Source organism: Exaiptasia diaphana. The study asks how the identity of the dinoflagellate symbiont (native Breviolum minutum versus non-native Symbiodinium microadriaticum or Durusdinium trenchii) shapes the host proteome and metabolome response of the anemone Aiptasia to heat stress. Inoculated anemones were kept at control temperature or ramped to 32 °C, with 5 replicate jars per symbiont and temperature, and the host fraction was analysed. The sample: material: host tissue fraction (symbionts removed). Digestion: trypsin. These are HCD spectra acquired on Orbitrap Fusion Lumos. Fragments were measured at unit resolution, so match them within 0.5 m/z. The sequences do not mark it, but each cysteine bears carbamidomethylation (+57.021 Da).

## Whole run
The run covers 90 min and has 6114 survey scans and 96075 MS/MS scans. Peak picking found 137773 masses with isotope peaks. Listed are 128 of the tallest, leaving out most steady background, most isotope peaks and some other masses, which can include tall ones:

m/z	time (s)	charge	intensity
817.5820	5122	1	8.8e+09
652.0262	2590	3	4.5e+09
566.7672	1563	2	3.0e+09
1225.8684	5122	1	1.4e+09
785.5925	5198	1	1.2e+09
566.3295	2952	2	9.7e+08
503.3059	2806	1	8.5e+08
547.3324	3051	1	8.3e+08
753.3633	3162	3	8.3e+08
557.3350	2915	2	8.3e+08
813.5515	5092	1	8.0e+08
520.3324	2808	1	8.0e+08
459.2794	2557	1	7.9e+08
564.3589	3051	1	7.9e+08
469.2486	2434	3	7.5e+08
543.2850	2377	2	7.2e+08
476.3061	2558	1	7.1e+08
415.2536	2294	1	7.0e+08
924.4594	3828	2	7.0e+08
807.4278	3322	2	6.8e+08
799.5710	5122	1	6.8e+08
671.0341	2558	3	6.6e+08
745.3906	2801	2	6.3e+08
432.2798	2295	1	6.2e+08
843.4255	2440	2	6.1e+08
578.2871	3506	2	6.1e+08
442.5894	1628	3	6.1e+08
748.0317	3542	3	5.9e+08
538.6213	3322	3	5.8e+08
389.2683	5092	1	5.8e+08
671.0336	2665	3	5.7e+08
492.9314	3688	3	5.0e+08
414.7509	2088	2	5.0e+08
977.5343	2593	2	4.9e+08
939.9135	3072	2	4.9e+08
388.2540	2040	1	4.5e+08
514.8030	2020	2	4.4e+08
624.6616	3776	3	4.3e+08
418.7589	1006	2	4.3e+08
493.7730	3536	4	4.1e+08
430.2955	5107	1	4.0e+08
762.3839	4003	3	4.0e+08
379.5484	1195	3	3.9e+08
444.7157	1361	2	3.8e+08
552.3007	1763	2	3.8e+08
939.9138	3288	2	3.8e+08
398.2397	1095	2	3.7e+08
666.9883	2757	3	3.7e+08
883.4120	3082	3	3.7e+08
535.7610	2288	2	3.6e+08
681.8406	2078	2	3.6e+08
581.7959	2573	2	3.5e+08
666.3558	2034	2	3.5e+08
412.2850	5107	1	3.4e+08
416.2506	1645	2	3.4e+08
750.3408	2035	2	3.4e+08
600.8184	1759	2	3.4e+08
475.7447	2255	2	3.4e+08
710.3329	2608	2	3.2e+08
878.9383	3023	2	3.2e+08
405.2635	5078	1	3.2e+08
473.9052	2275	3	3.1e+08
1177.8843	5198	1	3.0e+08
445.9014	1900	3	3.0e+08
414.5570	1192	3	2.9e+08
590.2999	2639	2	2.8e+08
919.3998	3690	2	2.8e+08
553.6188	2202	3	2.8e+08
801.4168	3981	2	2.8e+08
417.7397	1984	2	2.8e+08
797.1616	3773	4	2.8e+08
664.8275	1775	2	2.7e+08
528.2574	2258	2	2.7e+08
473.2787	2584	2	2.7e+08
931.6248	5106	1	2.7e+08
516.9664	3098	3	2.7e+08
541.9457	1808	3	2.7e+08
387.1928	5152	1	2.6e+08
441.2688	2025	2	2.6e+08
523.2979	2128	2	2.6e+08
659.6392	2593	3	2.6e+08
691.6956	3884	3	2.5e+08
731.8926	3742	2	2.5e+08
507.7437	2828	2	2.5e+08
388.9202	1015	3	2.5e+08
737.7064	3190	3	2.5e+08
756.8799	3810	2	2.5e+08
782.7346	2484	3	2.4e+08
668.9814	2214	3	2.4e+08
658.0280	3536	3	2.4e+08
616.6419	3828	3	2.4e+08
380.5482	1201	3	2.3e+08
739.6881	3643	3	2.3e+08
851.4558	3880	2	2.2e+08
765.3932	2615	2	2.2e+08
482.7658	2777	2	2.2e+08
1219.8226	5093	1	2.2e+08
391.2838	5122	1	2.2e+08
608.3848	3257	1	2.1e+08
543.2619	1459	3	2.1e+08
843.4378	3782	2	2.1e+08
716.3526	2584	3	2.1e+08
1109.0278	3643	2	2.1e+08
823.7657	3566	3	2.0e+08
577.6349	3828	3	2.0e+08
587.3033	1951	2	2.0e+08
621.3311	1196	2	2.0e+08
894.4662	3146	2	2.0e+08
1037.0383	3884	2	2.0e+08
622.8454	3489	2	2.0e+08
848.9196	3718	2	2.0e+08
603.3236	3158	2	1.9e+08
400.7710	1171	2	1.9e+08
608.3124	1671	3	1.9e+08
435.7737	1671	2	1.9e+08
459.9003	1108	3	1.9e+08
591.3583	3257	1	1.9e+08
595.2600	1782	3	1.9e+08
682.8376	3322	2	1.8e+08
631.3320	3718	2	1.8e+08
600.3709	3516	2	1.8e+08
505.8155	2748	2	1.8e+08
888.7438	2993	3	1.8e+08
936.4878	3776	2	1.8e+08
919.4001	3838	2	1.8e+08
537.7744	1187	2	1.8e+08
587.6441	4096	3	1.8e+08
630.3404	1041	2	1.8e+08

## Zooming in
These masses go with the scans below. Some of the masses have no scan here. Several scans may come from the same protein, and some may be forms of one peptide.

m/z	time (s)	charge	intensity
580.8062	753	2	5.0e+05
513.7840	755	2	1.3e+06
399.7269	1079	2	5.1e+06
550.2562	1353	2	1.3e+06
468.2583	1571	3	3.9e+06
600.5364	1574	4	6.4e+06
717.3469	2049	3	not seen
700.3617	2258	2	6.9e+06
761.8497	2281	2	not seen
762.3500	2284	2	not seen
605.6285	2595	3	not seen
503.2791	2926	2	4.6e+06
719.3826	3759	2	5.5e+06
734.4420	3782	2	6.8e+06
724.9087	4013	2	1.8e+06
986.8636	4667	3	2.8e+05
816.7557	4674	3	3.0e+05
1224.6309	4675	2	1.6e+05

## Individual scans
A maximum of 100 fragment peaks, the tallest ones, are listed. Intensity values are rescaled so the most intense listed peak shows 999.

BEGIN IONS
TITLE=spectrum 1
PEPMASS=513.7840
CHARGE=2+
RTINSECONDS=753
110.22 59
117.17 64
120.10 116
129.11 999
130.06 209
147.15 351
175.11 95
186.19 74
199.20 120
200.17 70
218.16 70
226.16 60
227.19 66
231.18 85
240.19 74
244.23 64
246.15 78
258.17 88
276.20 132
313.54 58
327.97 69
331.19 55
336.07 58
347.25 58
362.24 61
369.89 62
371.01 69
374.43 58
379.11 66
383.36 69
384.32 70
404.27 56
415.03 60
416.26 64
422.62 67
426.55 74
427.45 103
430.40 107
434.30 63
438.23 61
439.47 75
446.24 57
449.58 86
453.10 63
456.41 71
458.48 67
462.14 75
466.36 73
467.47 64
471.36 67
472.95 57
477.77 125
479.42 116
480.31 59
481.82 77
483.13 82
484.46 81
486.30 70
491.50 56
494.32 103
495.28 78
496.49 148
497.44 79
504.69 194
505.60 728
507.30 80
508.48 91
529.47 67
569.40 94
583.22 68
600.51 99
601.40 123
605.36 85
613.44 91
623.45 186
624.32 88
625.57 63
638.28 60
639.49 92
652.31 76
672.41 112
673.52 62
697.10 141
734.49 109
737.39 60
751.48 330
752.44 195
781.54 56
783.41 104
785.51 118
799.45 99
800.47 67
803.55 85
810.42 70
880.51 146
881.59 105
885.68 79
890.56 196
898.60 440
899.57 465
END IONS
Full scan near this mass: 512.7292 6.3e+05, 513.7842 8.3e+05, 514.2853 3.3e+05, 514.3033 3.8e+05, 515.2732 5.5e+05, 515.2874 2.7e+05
Peptide matches:
* KFKEFAEK (95%)
Protein: Glutathione S-transferase omega (A0A913Y1N5)
Ion assignments: 129.11 y1-H2O | 898.60 y7 | 147.15 y1 | 751.48 y6 | 752.44 y6 M+1 | 504.69 precursor-H2O^2 | 623.45 y5 | 880.51 b7 | 276.20 y2 or b2 | 120.10 imm F | 734.49 b6-NH3 | 881.59 b7 M+1 | 494.32 y4 | 258.17 b2-H2O or y2-H2O | 624.32 y5 M+1 | 605.36 y5-H2O | 347.25 y3 | 404.27 b3

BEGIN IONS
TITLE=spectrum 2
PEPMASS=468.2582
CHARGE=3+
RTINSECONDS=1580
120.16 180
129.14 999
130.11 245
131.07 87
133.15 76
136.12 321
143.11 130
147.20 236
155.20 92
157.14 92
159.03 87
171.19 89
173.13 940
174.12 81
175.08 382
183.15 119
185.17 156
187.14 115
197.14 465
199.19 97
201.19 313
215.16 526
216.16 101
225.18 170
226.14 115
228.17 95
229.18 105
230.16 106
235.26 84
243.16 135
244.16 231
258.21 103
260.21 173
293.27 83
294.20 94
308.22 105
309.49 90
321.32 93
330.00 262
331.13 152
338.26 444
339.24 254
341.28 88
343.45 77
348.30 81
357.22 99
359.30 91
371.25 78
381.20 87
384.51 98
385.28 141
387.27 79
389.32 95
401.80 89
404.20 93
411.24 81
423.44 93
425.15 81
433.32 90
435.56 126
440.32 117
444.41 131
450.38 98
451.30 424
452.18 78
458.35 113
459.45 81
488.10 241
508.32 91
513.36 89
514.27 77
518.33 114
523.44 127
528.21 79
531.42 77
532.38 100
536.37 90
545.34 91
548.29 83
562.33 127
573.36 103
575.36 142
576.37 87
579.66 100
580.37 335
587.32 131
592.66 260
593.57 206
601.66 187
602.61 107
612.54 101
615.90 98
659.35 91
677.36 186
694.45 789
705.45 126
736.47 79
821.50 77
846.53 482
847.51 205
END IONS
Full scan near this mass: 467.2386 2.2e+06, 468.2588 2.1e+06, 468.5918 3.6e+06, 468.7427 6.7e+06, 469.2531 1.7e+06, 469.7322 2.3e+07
Peptide matches:
* TVEVKPCTVELK (99%)
Protein: Septin (A0A913X234)
Ion assignments: 129.14 y1-H2O | 173.13 a2 | 215.16 b4^2 | 846.53 y7 | 201.19 b2 | 147.20 y1 | 847.51 y7 M+1 | 260.21 y2 | 243.16 y2-NH3 | 183.15 b2-H2O | 458.35 b8^2 | 389.32 y3 | 411.24 b4-H2O | 371.25 y3-H2O

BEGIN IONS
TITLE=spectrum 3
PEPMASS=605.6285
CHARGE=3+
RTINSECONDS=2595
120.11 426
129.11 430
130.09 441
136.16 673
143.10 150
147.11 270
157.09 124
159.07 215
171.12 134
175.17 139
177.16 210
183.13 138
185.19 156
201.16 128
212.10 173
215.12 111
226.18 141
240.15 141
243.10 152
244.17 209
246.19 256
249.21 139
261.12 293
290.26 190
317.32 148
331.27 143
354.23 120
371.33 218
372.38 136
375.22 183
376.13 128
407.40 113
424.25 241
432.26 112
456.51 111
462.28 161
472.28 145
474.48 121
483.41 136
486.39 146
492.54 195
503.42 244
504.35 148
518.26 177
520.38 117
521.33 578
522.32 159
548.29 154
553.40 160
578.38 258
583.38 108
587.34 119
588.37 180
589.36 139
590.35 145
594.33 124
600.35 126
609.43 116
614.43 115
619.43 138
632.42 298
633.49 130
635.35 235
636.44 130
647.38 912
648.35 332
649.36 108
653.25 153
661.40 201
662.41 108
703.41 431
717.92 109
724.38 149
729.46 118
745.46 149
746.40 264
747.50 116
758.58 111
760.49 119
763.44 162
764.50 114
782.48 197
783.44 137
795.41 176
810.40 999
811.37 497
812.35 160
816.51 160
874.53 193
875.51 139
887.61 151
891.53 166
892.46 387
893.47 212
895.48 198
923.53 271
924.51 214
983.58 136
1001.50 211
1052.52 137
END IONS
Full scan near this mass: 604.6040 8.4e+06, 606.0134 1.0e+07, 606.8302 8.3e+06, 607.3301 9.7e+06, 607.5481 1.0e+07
Peptide matches:
* RVDFEYIEQNPYNK (99%)
Protein: Glutathione S-transferase omega (A0A913Y1N5)
Ion assignments: 810.40 b6 | 647.38 b5 | 136.16 imm Y | 521.33 y4 | 811.37 b6 M+1 | 130.09 y1-NH3 | 129.11 a1 or y1-H2O | 120.11 imm F | 892.46 y7 | 648.35 b5 M+1 | 261.12 y2 | 923.53 b7 | 147.11 y1 | 746.40 y6-NH3 | 503.42 y8^2 | 424.25 y3 | 635.35 y5 | 371.33 b3 | 893.47 y7 M+1 | 244.17 y2-NH3 | 763.44 y6 | 462.28 b7^2 | 522.32 y4 M+1 | 1052.52 b8 | 636.44 y5 M+1 | 354.23 b3-NH3 | 747.50 y6-NH3 M+1

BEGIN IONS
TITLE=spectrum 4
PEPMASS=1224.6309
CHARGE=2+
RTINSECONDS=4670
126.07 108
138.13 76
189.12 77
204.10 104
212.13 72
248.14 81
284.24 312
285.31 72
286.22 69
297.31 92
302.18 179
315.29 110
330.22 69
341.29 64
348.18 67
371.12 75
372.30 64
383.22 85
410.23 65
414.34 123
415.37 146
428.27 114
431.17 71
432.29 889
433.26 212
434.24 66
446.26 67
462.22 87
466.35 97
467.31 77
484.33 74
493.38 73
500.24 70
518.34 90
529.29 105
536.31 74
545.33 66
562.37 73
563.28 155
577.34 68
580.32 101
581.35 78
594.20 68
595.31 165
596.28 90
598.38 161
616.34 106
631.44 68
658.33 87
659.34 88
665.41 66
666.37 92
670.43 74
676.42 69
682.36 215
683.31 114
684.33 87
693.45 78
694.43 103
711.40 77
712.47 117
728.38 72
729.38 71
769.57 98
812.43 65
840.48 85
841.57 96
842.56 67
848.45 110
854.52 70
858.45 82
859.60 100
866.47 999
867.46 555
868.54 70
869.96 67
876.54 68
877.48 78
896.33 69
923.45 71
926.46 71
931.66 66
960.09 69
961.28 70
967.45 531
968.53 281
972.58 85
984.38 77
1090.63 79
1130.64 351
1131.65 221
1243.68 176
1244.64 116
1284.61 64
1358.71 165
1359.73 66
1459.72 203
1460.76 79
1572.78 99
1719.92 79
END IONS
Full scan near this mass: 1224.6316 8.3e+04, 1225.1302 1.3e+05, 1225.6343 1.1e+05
Peptide matches:
* STLLNSLFLTDLYTPSSYPSTK (99%)
Protein: Septin (A0A913X234)
Ion assignments: 866.47 y8 | 432.29 y4 | 867.46 y8 M+1 | 967.45 y9 | 1130.64 y10 | 284.24 b3-H2O | 968.53 y9 M+1 | 1131.65 y10 M+1 | 682.36 y6 | 433.26 y4 M+1 | 1459.72 y13 | 302.18 b3 | 1243.68 y11 | 595.31 y5 | 1358.71 y12 | 598.38 b6-H2O | 415.37 b4 | 414.34 y4-H2O | 712.47 b7-NH3 | 1244.64 y11 M+1 | 683.31 y6 M+1 | 848.45 y8-H2O or a8 | 616.34 b6 | 529.29 b5 | 859.60 b8-NH3 | 1572.78 y14 | 769.57 y7 | 972.58 b9-NH3 | 858.45 b8-H2O | 248.14 y2 | 1090.63 b10 | 1719.92 y15 | 1460.76 y13 M+1 | 189.12 b2 | 711.40 b7-H2O | 876.54 b8 | 577.34 y5-H2O | 665.41 y6-NH3 | 1359.73 y12 M+1

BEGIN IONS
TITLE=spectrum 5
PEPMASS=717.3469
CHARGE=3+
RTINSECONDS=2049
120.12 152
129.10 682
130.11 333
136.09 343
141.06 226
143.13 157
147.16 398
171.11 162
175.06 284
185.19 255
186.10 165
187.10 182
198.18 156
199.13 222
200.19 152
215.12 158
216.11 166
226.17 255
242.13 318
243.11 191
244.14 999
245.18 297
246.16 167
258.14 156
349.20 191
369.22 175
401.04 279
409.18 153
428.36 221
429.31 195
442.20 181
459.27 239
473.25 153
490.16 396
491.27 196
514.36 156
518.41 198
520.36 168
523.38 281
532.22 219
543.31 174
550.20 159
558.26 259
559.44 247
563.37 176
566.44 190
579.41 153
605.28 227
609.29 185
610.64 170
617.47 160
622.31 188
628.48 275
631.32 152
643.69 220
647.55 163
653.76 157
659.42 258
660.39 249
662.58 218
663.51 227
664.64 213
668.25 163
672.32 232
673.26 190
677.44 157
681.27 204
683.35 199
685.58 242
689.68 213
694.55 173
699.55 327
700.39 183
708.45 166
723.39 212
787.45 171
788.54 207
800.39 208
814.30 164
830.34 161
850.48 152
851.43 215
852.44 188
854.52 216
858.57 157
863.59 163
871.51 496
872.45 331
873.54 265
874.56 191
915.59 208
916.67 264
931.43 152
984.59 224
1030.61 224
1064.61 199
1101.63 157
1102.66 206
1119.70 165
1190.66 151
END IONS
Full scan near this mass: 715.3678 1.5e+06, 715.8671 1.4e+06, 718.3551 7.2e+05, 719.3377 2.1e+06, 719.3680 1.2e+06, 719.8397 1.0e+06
Peptide matches: unidentified

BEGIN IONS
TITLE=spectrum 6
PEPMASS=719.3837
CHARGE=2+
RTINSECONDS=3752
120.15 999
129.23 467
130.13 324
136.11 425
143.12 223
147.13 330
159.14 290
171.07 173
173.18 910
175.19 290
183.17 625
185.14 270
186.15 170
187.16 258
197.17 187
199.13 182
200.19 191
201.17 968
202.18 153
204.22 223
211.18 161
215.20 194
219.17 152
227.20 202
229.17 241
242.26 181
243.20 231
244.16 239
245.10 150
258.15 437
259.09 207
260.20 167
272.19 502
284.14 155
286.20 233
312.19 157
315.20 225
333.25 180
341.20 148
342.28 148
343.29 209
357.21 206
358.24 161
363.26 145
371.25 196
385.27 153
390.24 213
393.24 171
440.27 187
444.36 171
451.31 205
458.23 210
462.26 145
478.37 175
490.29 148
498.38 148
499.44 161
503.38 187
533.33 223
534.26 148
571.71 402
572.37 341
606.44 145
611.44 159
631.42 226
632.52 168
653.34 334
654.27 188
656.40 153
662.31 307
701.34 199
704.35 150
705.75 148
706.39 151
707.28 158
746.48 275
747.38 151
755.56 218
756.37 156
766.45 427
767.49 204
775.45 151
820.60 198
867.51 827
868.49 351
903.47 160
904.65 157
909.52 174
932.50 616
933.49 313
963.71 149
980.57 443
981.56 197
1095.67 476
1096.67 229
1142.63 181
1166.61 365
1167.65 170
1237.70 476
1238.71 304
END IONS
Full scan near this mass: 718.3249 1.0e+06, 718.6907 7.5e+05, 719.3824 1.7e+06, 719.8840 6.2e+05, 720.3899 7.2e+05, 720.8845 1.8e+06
Peptide matches:
* SIAADITISDYLR (99%)
Protein: Band 7 domain-containing protein (A0A913X6S5)
Ion assignments: 201.17 b2 | 173.18 a2 | 867.51 y7 | 183.17 b2-H2O | 272.19 b3 | 1237.70 y11 | 1095.67 y9 | 980.57 y8 | 766.45 y6 | 136.11 imm Y | 1166.61 y10 | 868.49 y7 M+1 | 653.34 y5 | 1238.71 y11 M+1 | 175.19 y1 | 244.16 a3 | 1096.67 y9 M+1 | 315.20 a4 | 458.23 b5 | 343.29 b4 | 451.31 y3 | 981.56 y8 M+1 | 654.27 y5 M+1 | 440.27 b5-H2O | 1167.65 y10 M+1

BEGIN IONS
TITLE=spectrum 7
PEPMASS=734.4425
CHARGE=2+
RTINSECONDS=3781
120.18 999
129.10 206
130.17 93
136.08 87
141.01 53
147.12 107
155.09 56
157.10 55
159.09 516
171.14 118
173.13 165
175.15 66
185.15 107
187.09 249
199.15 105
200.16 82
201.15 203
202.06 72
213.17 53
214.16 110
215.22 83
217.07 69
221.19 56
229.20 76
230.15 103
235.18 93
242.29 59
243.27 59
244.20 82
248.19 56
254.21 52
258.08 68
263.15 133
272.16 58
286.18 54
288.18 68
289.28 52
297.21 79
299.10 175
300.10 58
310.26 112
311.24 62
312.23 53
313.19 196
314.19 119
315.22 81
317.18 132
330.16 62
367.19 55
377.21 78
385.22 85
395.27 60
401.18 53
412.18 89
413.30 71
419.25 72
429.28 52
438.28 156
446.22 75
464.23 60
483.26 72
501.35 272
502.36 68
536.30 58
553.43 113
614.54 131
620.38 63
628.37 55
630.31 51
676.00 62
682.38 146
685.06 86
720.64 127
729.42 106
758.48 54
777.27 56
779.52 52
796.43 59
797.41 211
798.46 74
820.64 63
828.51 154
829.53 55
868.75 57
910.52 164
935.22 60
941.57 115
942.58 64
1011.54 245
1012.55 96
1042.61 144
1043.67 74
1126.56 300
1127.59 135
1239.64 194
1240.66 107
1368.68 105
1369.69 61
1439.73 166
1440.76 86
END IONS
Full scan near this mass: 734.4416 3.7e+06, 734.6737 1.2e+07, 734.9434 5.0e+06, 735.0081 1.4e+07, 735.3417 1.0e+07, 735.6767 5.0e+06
Peptide matches:
* VVNLTLVDLPGVTK (90%)
Protein: Dynamin-1-like protein (A0A913YKX0)
Ion assignments: 501.35 y5 | 129.10 y1-H2O | 313.19 b3 | 828.51 y8 | 1042.61 y10 | 614.54 y6 | 171.14 a2 | 941.57 y9 | 147.12 y1 | 729.42 y7 | 199.15 b2 | 230.15 y2-H2O | 685.06 y13^2 | 1043.67 y10 M+1 | 483.26 y5-H2O | 502.36 y5 M+1 | 942.58 y9 M+1 | 330.16 y3-NH3 | 248.19 y2 | 829.53 y8 M+1

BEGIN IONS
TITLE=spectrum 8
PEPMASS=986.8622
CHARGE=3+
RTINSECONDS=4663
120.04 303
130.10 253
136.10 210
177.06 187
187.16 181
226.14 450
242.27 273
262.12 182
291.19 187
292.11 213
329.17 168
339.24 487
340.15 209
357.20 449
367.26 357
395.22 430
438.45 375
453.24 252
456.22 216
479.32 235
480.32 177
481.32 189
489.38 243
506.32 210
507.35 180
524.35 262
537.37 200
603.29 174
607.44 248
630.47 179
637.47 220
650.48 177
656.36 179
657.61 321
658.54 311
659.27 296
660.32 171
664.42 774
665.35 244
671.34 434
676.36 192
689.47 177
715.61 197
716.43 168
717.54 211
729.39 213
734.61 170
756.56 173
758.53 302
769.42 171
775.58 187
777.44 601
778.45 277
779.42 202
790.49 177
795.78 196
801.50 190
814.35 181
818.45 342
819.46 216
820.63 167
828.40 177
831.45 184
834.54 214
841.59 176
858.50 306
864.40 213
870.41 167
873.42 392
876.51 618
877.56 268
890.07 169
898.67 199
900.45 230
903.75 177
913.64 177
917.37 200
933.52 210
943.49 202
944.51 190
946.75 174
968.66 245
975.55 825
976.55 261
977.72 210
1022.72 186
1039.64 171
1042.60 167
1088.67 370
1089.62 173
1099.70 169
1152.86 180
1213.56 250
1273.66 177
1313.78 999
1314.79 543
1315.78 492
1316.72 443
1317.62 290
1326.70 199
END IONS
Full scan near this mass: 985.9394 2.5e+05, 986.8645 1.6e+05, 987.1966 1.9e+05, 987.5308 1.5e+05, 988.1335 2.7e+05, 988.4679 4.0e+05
Peptide matches:
* LQDVFNTVGSETIQLPQIVVIGTQSSGK (99%)
Protein: Dynamin-1-like protein (A0A913YKX0)
Ion assignments: 1313.78 y13 | 975.55 y10 | 664.42 y7 | 876.51 y9 | 777.44 y8 | 1314.79 y13 M+1 | 339.24 b3-H2O | 357.20 b3 | 1088.67 y11 | 818.45 b7 | 657.61 y13^2 | 858.50 y9-H2O | 120.04 imm F | 778.45 y8 M+1 | 242.27 b2 | 877.56 y9 M+1 | 976.55 y10 M+1 | 130.10 y1-NH3 | 607.44 y6 | 665.35 y7 M+1 | 900.45 b8-NH3 | 819.46 b7 M+1 | 456.22 b4 | 834.54 y16^2 | 506.32 y5 | 291.19 y3 | 187.16 y2-NH3 | 1273.66 b12-H2O | 790.49 a7 | 603.29 b5 | 1089.62 y11 M+1 | 329.17 a3

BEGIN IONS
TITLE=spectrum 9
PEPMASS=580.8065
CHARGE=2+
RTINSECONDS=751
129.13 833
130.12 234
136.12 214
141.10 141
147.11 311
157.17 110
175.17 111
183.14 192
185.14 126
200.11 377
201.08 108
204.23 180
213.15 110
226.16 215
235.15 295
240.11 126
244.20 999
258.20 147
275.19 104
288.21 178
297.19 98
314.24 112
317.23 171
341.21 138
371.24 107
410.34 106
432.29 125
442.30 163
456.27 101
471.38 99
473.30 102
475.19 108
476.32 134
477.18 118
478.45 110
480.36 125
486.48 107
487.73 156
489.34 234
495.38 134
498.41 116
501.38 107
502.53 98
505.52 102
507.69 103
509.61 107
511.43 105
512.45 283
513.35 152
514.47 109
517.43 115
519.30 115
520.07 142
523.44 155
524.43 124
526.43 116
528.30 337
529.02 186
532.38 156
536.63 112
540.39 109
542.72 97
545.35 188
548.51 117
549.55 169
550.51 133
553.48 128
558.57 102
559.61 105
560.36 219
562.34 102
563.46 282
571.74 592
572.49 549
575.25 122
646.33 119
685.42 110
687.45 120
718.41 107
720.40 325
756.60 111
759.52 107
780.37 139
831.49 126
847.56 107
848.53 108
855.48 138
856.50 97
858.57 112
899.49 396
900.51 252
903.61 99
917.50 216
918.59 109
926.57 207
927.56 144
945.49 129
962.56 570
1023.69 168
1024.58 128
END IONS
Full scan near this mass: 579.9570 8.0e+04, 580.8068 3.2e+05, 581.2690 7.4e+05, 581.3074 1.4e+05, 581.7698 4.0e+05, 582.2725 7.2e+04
Peptide matches:
* HPAVAATGPDPK (98%)
Protein: Glutathione S-transferase omega (A0A913Y1N5)
Ion assignments: 244.20 y2 | 129.13 y1-H2O | 571.74 precursor-H2O^2 | 899.49 b10-H2O | 147.11 y1 | 235.15 b2 | 512.45 y11^2 | 900.51 b10-H2O M+1 | 917.50 b10 | 226.16 y2-H2O | 926.57 y10 | 288.21 b3-H2O | 1023.69 y11 | 927.56 y10 M+1 | 341.21 y3-H2O | 855.48 y9 | 476.32 b5 | 1024.58 y11 M+1 | 685.42 y7 | 918.59 b10 M+1 | 456.27 y4 | 856.50 y9 M+1

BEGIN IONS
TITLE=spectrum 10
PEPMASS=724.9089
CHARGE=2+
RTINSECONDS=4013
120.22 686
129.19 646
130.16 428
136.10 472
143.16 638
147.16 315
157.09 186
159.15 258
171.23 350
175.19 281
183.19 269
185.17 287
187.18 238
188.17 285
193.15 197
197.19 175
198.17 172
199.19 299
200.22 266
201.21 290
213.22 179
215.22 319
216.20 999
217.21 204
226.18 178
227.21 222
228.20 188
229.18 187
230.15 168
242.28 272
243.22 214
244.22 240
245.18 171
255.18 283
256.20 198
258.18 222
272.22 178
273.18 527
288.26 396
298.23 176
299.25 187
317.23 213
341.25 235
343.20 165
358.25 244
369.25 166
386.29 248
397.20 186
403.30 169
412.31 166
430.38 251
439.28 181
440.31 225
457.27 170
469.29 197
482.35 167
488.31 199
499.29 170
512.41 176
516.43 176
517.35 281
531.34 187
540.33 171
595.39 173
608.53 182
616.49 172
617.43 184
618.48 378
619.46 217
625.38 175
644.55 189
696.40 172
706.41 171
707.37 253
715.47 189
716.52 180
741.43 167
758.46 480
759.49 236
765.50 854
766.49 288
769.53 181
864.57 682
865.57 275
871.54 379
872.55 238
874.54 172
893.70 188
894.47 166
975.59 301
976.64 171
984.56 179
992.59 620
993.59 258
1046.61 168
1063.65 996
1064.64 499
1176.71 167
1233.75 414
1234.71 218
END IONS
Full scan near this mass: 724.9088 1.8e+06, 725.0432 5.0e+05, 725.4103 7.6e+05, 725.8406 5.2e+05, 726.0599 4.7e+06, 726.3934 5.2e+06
Peptide matches:
* NTGLAQVFTSLGIK (99%)
Protein: Band 7 domain-containing protein (A0A913X6S5)
Ion assignments: 216.20 b2 | 1063.65 y10 | 765.50 y7 | 120.22 imm F | 864.57 y8 | 129.19 y1-H2O | 992.59 y9 | 273.18 b3 | 1064.64 y10 M+1 | 1233.75 y12 | 618.48 y6 | 147.16 y1 | 199.19 b2-NH3 | 766.49 y7 M+1 | 188.17 a2 | 255.18 b3-H2O | 517.35 y5 | 865.57 y8 M+1 | 242.28 y2-H2O | 993.59 y9 M+1 | 430.38 y4 | 386.29 b4 | 358.25 a4 | 440.31 b5-NH3 | 1234.71 y12 M+1 | 317.23 y3 | 299.25 y3-H2O | 617.43 y12^2 | 439.28 b5-H2O | 457.27 b5 | 1046.61 y10-NH3 | 1176.71 y11 | 369.25 b4-NH3 | 412.31 y4-H2O

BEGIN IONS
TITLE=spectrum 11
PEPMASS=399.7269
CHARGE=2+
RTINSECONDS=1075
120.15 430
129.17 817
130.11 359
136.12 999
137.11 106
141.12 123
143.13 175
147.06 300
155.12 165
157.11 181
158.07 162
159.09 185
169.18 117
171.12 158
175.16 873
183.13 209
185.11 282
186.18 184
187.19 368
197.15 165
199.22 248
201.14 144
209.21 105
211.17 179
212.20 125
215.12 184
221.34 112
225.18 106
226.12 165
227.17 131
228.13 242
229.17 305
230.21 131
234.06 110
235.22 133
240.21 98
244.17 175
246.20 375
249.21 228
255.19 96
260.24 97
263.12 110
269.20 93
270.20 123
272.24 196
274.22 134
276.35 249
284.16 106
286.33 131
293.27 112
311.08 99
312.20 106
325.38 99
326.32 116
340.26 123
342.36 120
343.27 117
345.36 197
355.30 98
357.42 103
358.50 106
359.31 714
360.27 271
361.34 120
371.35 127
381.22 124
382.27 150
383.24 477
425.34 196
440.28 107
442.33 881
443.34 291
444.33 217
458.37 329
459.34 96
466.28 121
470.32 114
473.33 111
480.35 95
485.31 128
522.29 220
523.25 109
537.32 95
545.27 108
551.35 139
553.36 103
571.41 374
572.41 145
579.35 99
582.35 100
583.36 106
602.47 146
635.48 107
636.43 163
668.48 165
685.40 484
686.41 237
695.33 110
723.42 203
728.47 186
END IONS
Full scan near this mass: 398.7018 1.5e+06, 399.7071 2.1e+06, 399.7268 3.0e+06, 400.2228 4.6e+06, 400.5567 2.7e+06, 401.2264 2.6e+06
Peptide matches:
* ENPVLAR (65%)
* INEPGLR (15%)
More than one sequence is compatible with the scan.
Protein: Integrase catalytic domain-containing protein (A0A913YSG0), if the peptide is right
Ion assignments, assuming the first: 175.16 y1 | 359.31 y3 | 246.20 y2 | 458.37 y4 | 244.17 b2 | 226.12 b2-H2O | 440.28 b4 | 553.36 b5 | 459.34 y4 M+1

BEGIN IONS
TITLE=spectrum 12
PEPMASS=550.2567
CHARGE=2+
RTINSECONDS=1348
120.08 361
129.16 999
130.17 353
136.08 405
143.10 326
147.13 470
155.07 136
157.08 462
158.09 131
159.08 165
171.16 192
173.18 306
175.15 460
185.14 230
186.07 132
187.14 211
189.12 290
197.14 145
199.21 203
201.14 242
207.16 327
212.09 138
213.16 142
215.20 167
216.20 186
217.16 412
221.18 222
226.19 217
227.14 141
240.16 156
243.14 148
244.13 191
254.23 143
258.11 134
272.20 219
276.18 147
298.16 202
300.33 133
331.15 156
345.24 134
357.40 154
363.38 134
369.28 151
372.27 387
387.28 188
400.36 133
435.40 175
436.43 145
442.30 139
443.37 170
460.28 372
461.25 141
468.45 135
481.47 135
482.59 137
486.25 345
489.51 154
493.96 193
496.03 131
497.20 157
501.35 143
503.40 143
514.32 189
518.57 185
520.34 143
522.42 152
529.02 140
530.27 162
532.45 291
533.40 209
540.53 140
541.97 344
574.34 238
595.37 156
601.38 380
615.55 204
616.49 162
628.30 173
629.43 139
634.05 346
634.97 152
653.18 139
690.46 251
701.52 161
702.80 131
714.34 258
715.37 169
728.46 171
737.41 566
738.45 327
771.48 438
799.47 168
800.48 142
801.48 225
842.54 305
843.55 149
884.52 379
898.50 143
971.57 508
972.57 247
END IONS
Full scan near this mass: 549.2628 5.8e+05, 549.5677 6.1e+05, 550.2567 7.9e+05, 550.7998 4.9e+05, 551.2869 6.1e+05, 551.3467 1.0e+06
Peptide matches:
* GASFYNPSEK (99%)
Protein: UMOD/GP2/OIT3-like D8C domain-containing protein (A0A913XYM3)
Ion assignments: 129.16 b2 | 737.41 y6 | 971.57 y8 | 147.13 y1 | 136.08 imm Y | 884.52 y7 | 460.28 y4 | 120.08 imm F | 486.25 y8^2 | 738.45 y6 M+1 | 972.57 y8 M+1 | 574.34 y5 | 216.20 b3 | 276.18 y2 | 461.25 y4 M+1 | 442.30 y4-H2O | 345.24 b4-H2O or y3-H2O | 363.38 y3 or b4

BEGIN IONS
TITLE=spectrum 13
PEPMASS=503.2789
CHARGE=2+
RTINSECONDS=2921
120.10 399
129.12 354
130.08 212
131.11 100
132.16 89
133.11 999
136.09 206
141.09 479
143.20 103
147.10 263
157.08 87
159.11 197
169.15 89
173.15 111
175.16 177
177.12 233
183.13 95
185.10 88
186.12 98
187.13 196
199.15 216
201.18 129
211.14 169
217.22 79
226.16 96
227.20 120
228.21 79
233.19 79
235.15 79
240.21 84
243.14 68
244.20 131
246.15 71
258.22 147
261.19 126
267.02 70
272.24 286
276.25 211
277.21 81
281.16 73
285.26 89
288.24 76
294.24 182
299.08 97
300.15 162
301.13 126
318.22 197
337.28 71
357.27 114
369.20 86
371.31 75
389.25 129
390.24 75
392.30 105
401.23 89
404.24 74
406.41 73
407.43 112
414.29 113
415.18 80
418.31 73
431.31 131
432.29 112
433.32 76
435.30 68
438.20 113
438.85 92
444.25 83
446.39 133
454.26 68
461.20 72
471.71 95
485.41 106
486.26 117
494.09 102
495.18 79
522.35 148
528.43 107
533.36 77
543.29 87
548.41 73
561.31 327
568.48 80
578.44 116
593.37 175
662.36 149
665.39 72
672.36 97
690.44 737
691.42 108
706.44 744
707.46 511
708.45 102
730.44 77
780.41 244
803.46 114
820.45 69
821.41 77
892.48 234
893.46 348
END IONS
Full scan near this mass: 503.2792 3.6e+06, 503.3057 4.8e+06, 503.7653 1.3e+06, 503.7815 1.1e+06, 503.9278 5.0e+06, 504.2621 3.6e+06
Peptide matches:
* IWGAFLGNK (99%)
Protein: Glutathione S-transferase omega (A0A913Y1N5)
Ion assignments: 706.44 y7 | 120.10 imm F | 129.12 y1-H2O | 272.24 a2 | 147.10 y1 | 892.48 y8 | 159.11 imm W | 318.22 y3 | 300.15 b2 | 431.31 y4 | 261.19 y2 | 578.44 y5 | 357.27 b3 | 243.14 y2-H2O

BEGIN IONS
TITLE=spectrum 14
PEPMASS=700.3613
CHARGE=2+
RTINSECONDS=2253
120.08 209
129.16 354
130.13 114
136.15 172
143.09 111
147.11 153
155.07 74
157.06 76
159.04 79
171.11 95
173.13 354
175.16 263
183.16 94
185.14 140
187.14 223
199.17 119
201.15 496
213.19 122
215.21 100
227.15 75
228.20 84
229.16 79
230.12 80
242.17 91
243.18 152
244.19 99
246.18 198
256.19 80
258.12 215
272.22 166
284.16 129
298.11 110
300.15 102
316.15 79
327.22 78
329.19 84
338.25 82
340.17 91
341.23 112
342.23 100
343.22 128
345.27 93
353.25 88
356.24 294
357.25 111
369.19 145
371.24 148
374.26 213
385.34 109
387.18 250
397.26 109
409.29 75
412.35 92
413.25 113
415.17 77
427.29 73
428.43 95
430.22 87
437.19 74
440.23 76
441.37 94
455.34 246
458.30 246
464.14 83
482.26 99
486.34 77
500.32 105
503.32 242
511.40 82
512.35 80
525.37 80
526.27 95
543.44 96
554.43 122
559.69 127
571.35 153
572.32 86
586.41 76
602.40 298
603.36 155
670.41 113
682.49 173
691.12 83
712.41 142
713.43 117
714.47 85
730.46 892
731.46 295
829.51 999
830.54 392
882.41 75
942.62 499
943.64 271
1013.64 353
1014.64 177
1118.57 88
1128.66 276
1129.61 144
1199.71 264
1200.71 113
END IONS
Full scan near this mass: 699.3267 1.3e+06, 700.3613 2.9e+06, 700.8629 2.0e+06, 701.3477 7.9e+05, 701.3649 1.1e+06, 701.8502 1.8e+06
Peptide matches:
* AEADALVQVEQAR (99%)
Protein: Band 7 domain-containing protein (A0A913X6S5)
Ion assignments: 829.51 y7 | 730.46 y6 | 942.62 y8 | 201.15 b2 | 830.54 y7 M+1 | 173.13 a2 | 1013.64 y9 | 602.40 y5 | 731.46 y6 M+1 | 356.24 y3-H2O | 1128.66 y10 | 943.64 y8 M+1 | 1199.71 y11 | 175.16 y1 | 387.18 b4 | 458.30 b5 | 503.32 y4 | 374.26 y3 | 246.18 y2 | 1014.64 y9 M+1 | 272.22 b3 | 603.36 y5 M+1 | 571.35 b6 | 369.19 b4-H2O | 1129.61 y10 M+1 | 712.41 y6-H2O | 670.41 b7 | 1200.71 y11 M+1 | 183.16 b2-H2O | 430.22 a5 | 228.20 y2-H2O | 486.34 y4-NH3 | 415.17 y7^2 | 440.23 b5-H2O | 157.06 y1-H2O

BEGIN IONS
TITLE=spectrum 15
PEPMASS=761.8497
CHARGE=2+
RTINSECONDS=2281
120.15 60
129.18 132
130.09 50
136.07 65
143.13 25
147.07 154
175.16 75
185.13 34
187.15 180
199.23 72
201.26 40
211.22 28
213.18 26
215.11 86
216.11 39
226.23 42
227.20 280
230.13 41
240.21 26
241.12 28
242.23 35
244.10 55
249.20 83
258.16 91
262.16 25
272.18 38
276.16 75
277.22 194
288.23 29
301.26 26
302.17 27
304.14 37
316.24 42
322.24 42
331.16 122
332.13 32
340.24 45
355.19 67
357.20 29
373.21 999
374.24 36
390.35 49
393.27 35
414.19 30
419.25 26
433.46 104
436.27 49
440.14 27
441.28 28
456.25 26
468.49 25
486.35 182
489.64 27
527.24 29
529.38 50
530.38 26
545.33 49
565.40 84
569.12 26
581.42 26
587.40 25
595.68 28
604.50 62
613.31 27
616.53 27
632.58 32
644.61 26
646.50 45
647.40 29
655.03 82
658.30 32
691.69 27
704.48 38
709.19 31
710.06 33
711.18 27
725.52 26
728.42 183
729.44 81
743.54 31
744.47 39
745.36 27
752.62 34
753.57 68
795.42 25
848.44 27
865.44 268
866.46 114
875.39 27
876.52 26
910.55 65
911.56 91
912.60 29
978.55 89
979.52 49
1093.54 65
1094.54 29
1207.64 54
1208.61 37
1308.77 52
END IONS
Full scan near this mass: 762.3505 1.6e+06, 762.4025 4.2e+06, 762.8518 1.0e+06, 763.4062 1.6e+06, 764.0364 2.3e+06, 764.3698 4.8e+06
Peptide matches:
* DVTNDIHYENFR (99%)
Protein: Septin (A0A913X234)
Ion assignments: 865.44 y6 | 728.42 y5 | 187.15 a2 | 866.46 y6 M+1 | 433.46 y6^2 | 978.55 y7 | 215.11 b2 | 565.40 y4 | 655.03 y10^2 | 729.44 y5 M+1 | 175.16 y1 | 1093.54 y8 | 136.07 imm Y | 120.15 imm F | 1207.64 y9 | 545.33 b5 | 436.27 y3 | 979.52 y7 M+1 | 322.24 y2 | 316.24 b3 | 1208.61 y9 M+1 | 658.30 b6 | 527.24 b5-H2O | 288.23 a3 | 1094.54 y8 M+1 | 848.44 y6-NH3 | 419.25 y3-NH3 | 795.42 b7

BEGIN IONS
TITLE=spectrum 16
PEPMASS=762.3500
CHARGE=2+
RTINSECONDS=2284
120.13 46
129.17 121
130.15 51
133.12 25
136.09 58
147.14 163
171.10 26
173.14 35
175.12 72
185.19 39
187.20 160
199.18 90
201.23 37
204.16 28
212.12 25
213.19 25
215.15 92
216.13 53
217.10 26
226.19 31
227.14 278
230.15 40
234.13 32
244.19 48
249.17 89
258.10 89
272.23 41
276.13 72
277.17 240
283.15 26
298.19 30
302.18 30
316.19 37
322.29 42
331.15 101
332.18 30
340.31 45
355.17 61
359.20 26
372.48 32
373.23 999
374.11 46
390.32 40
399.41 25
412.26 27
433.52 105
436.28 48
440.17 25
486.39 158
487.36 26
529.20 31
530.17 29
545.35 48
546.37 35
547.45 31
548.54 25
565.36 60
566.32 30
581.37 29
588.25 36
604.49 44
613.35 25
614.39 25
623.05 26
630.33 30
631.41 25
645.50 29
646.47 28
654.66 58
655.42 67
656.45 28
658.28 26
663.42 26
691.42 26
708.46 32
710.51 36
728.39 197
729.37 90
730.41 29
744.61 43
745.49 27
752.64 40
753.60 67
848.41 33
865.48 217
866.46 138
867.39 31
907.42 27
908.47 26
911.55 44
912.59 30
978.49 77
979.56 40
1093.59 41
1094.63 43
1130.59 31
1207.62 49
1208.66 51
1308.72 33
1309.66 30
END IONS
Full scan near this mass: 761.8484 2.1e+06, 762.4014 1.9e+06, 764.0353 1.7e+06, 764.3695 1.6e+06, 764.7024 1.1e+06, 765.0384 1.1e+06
Peptide matches:
* DVTNDIHYENFR picked at isotope +1 (99%)
Protein: Septin (A0A913X234)
Ion assignments: 865.48 y6 | 728.39 y5 | 187.20 a2 | 866.46 y6 M+1 | 433.52 y6^2 | 215.15 b2 | 729.37 y5 M+1 | 978.49 y7 | 175.12 y1 | 565.36 y4 | 136.09 imm Y | 1207.62 y9 | 436.28 y3 | 545.35 b5 | 120.13 imm F | 322.29 y2 | 1093.59 y8 | 979.56 y7 M+1 | 316.19 b3 | 1308.72 y10 | 848.41 y6-NH3 | 1309.66 y10 M+1 | 630.33 a6 | 566.32 y4 M+1 | 298.19 b3-H2O | 412.26 b4-H2O | 658.28 b6

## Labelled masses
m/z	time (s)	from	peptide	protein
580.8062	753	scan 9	HPAVAATGPDPK	Glutathione S-transferase omega (A0A913Y1N5)
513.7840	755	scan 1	KFKEFAEK	Glutathione S-transferase omega (A0A913Y1N5)
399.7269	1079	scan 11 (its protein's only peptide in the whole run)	ENPVLAR (uncertain)	Integrase catalytic domain-containing protein (A0A913YSG0), if the peptide is right (rests on one peptide)
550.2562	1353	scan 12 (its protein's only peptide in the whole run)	GASFYNPSEK	UMOD/GP2/OIT3-like D8C domain-containing protein (A0A913XYM3) (rests on one peptide)
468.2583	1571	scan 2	TVEVKPCTVELK	Septin (A0A913X234)
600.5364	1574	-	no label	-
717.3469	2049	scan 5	no label	-
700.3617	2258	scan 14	AEADALVQVEQAR	Band 7 domain-containing protein (A0A913X6S5)
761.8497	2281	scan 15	DVTNDIHYENFR	Septin (A0A913X234)
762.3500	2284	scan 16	DVTNDIHYENFR picked at isotope +1	Septin (A0A913X234)
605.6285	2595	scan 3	RVDFEYIEQNPYNK	Glutathione S-transferase omega (A0A913Y1N5)
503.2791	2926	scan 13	IWGAFLGNK	Glutathione S-transferase omega (A0A913Y1N5)
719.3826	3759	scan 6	SIAADITISDYLR	Band 7 domain-containing protein (A0A913X6S5)
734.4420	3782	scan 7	VVNLTLVDLPGVTK	Dynamin-1-like protein (A0A913YKX0)
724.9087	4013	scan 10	NTGLAQVFTSLGIK	Band 7 domain-containing protein (A0A913X6S5)
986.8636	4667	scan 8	LQDVFNTVGSETIQLPQIVVIGTQSSGK	Dynamin-1-like protein (A0A913YKX0)
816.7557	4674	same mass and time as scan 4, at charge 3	STLLNSLFLTDLYTPSSYPSTK	Septin (A0A913X234)
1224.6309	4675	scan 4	STLLNSLFLTDLYTPSSYPSTK	Septin (A0A913X234)

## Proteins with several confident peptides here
- Scans 1, 3, 9 and 13: 4 peptides of Glutathione S-transferase omega (A0A913Y1N5). These scans cover residues 28-41, 97-105 and 196-215 of its 228 residues.
- Scans 2, 4, 15 and 16: 3 peptides of Septin (A0A913X234). These scans cover residues 44-65, 71-82 and 281-292 of its 449 residues.
- Scans 6, 10 and 14: 3 peptides of Band 7 domain-containing protein (A0A913X6S5). These scans cover residues 131-143 and 268-294 of its 327 residues.
- Scans 7 and 8: 2 peptides of Dynamin-1-like protein (A0A913YKX0). These scans cover residues 11-38 and 179-192 of its 754 residues.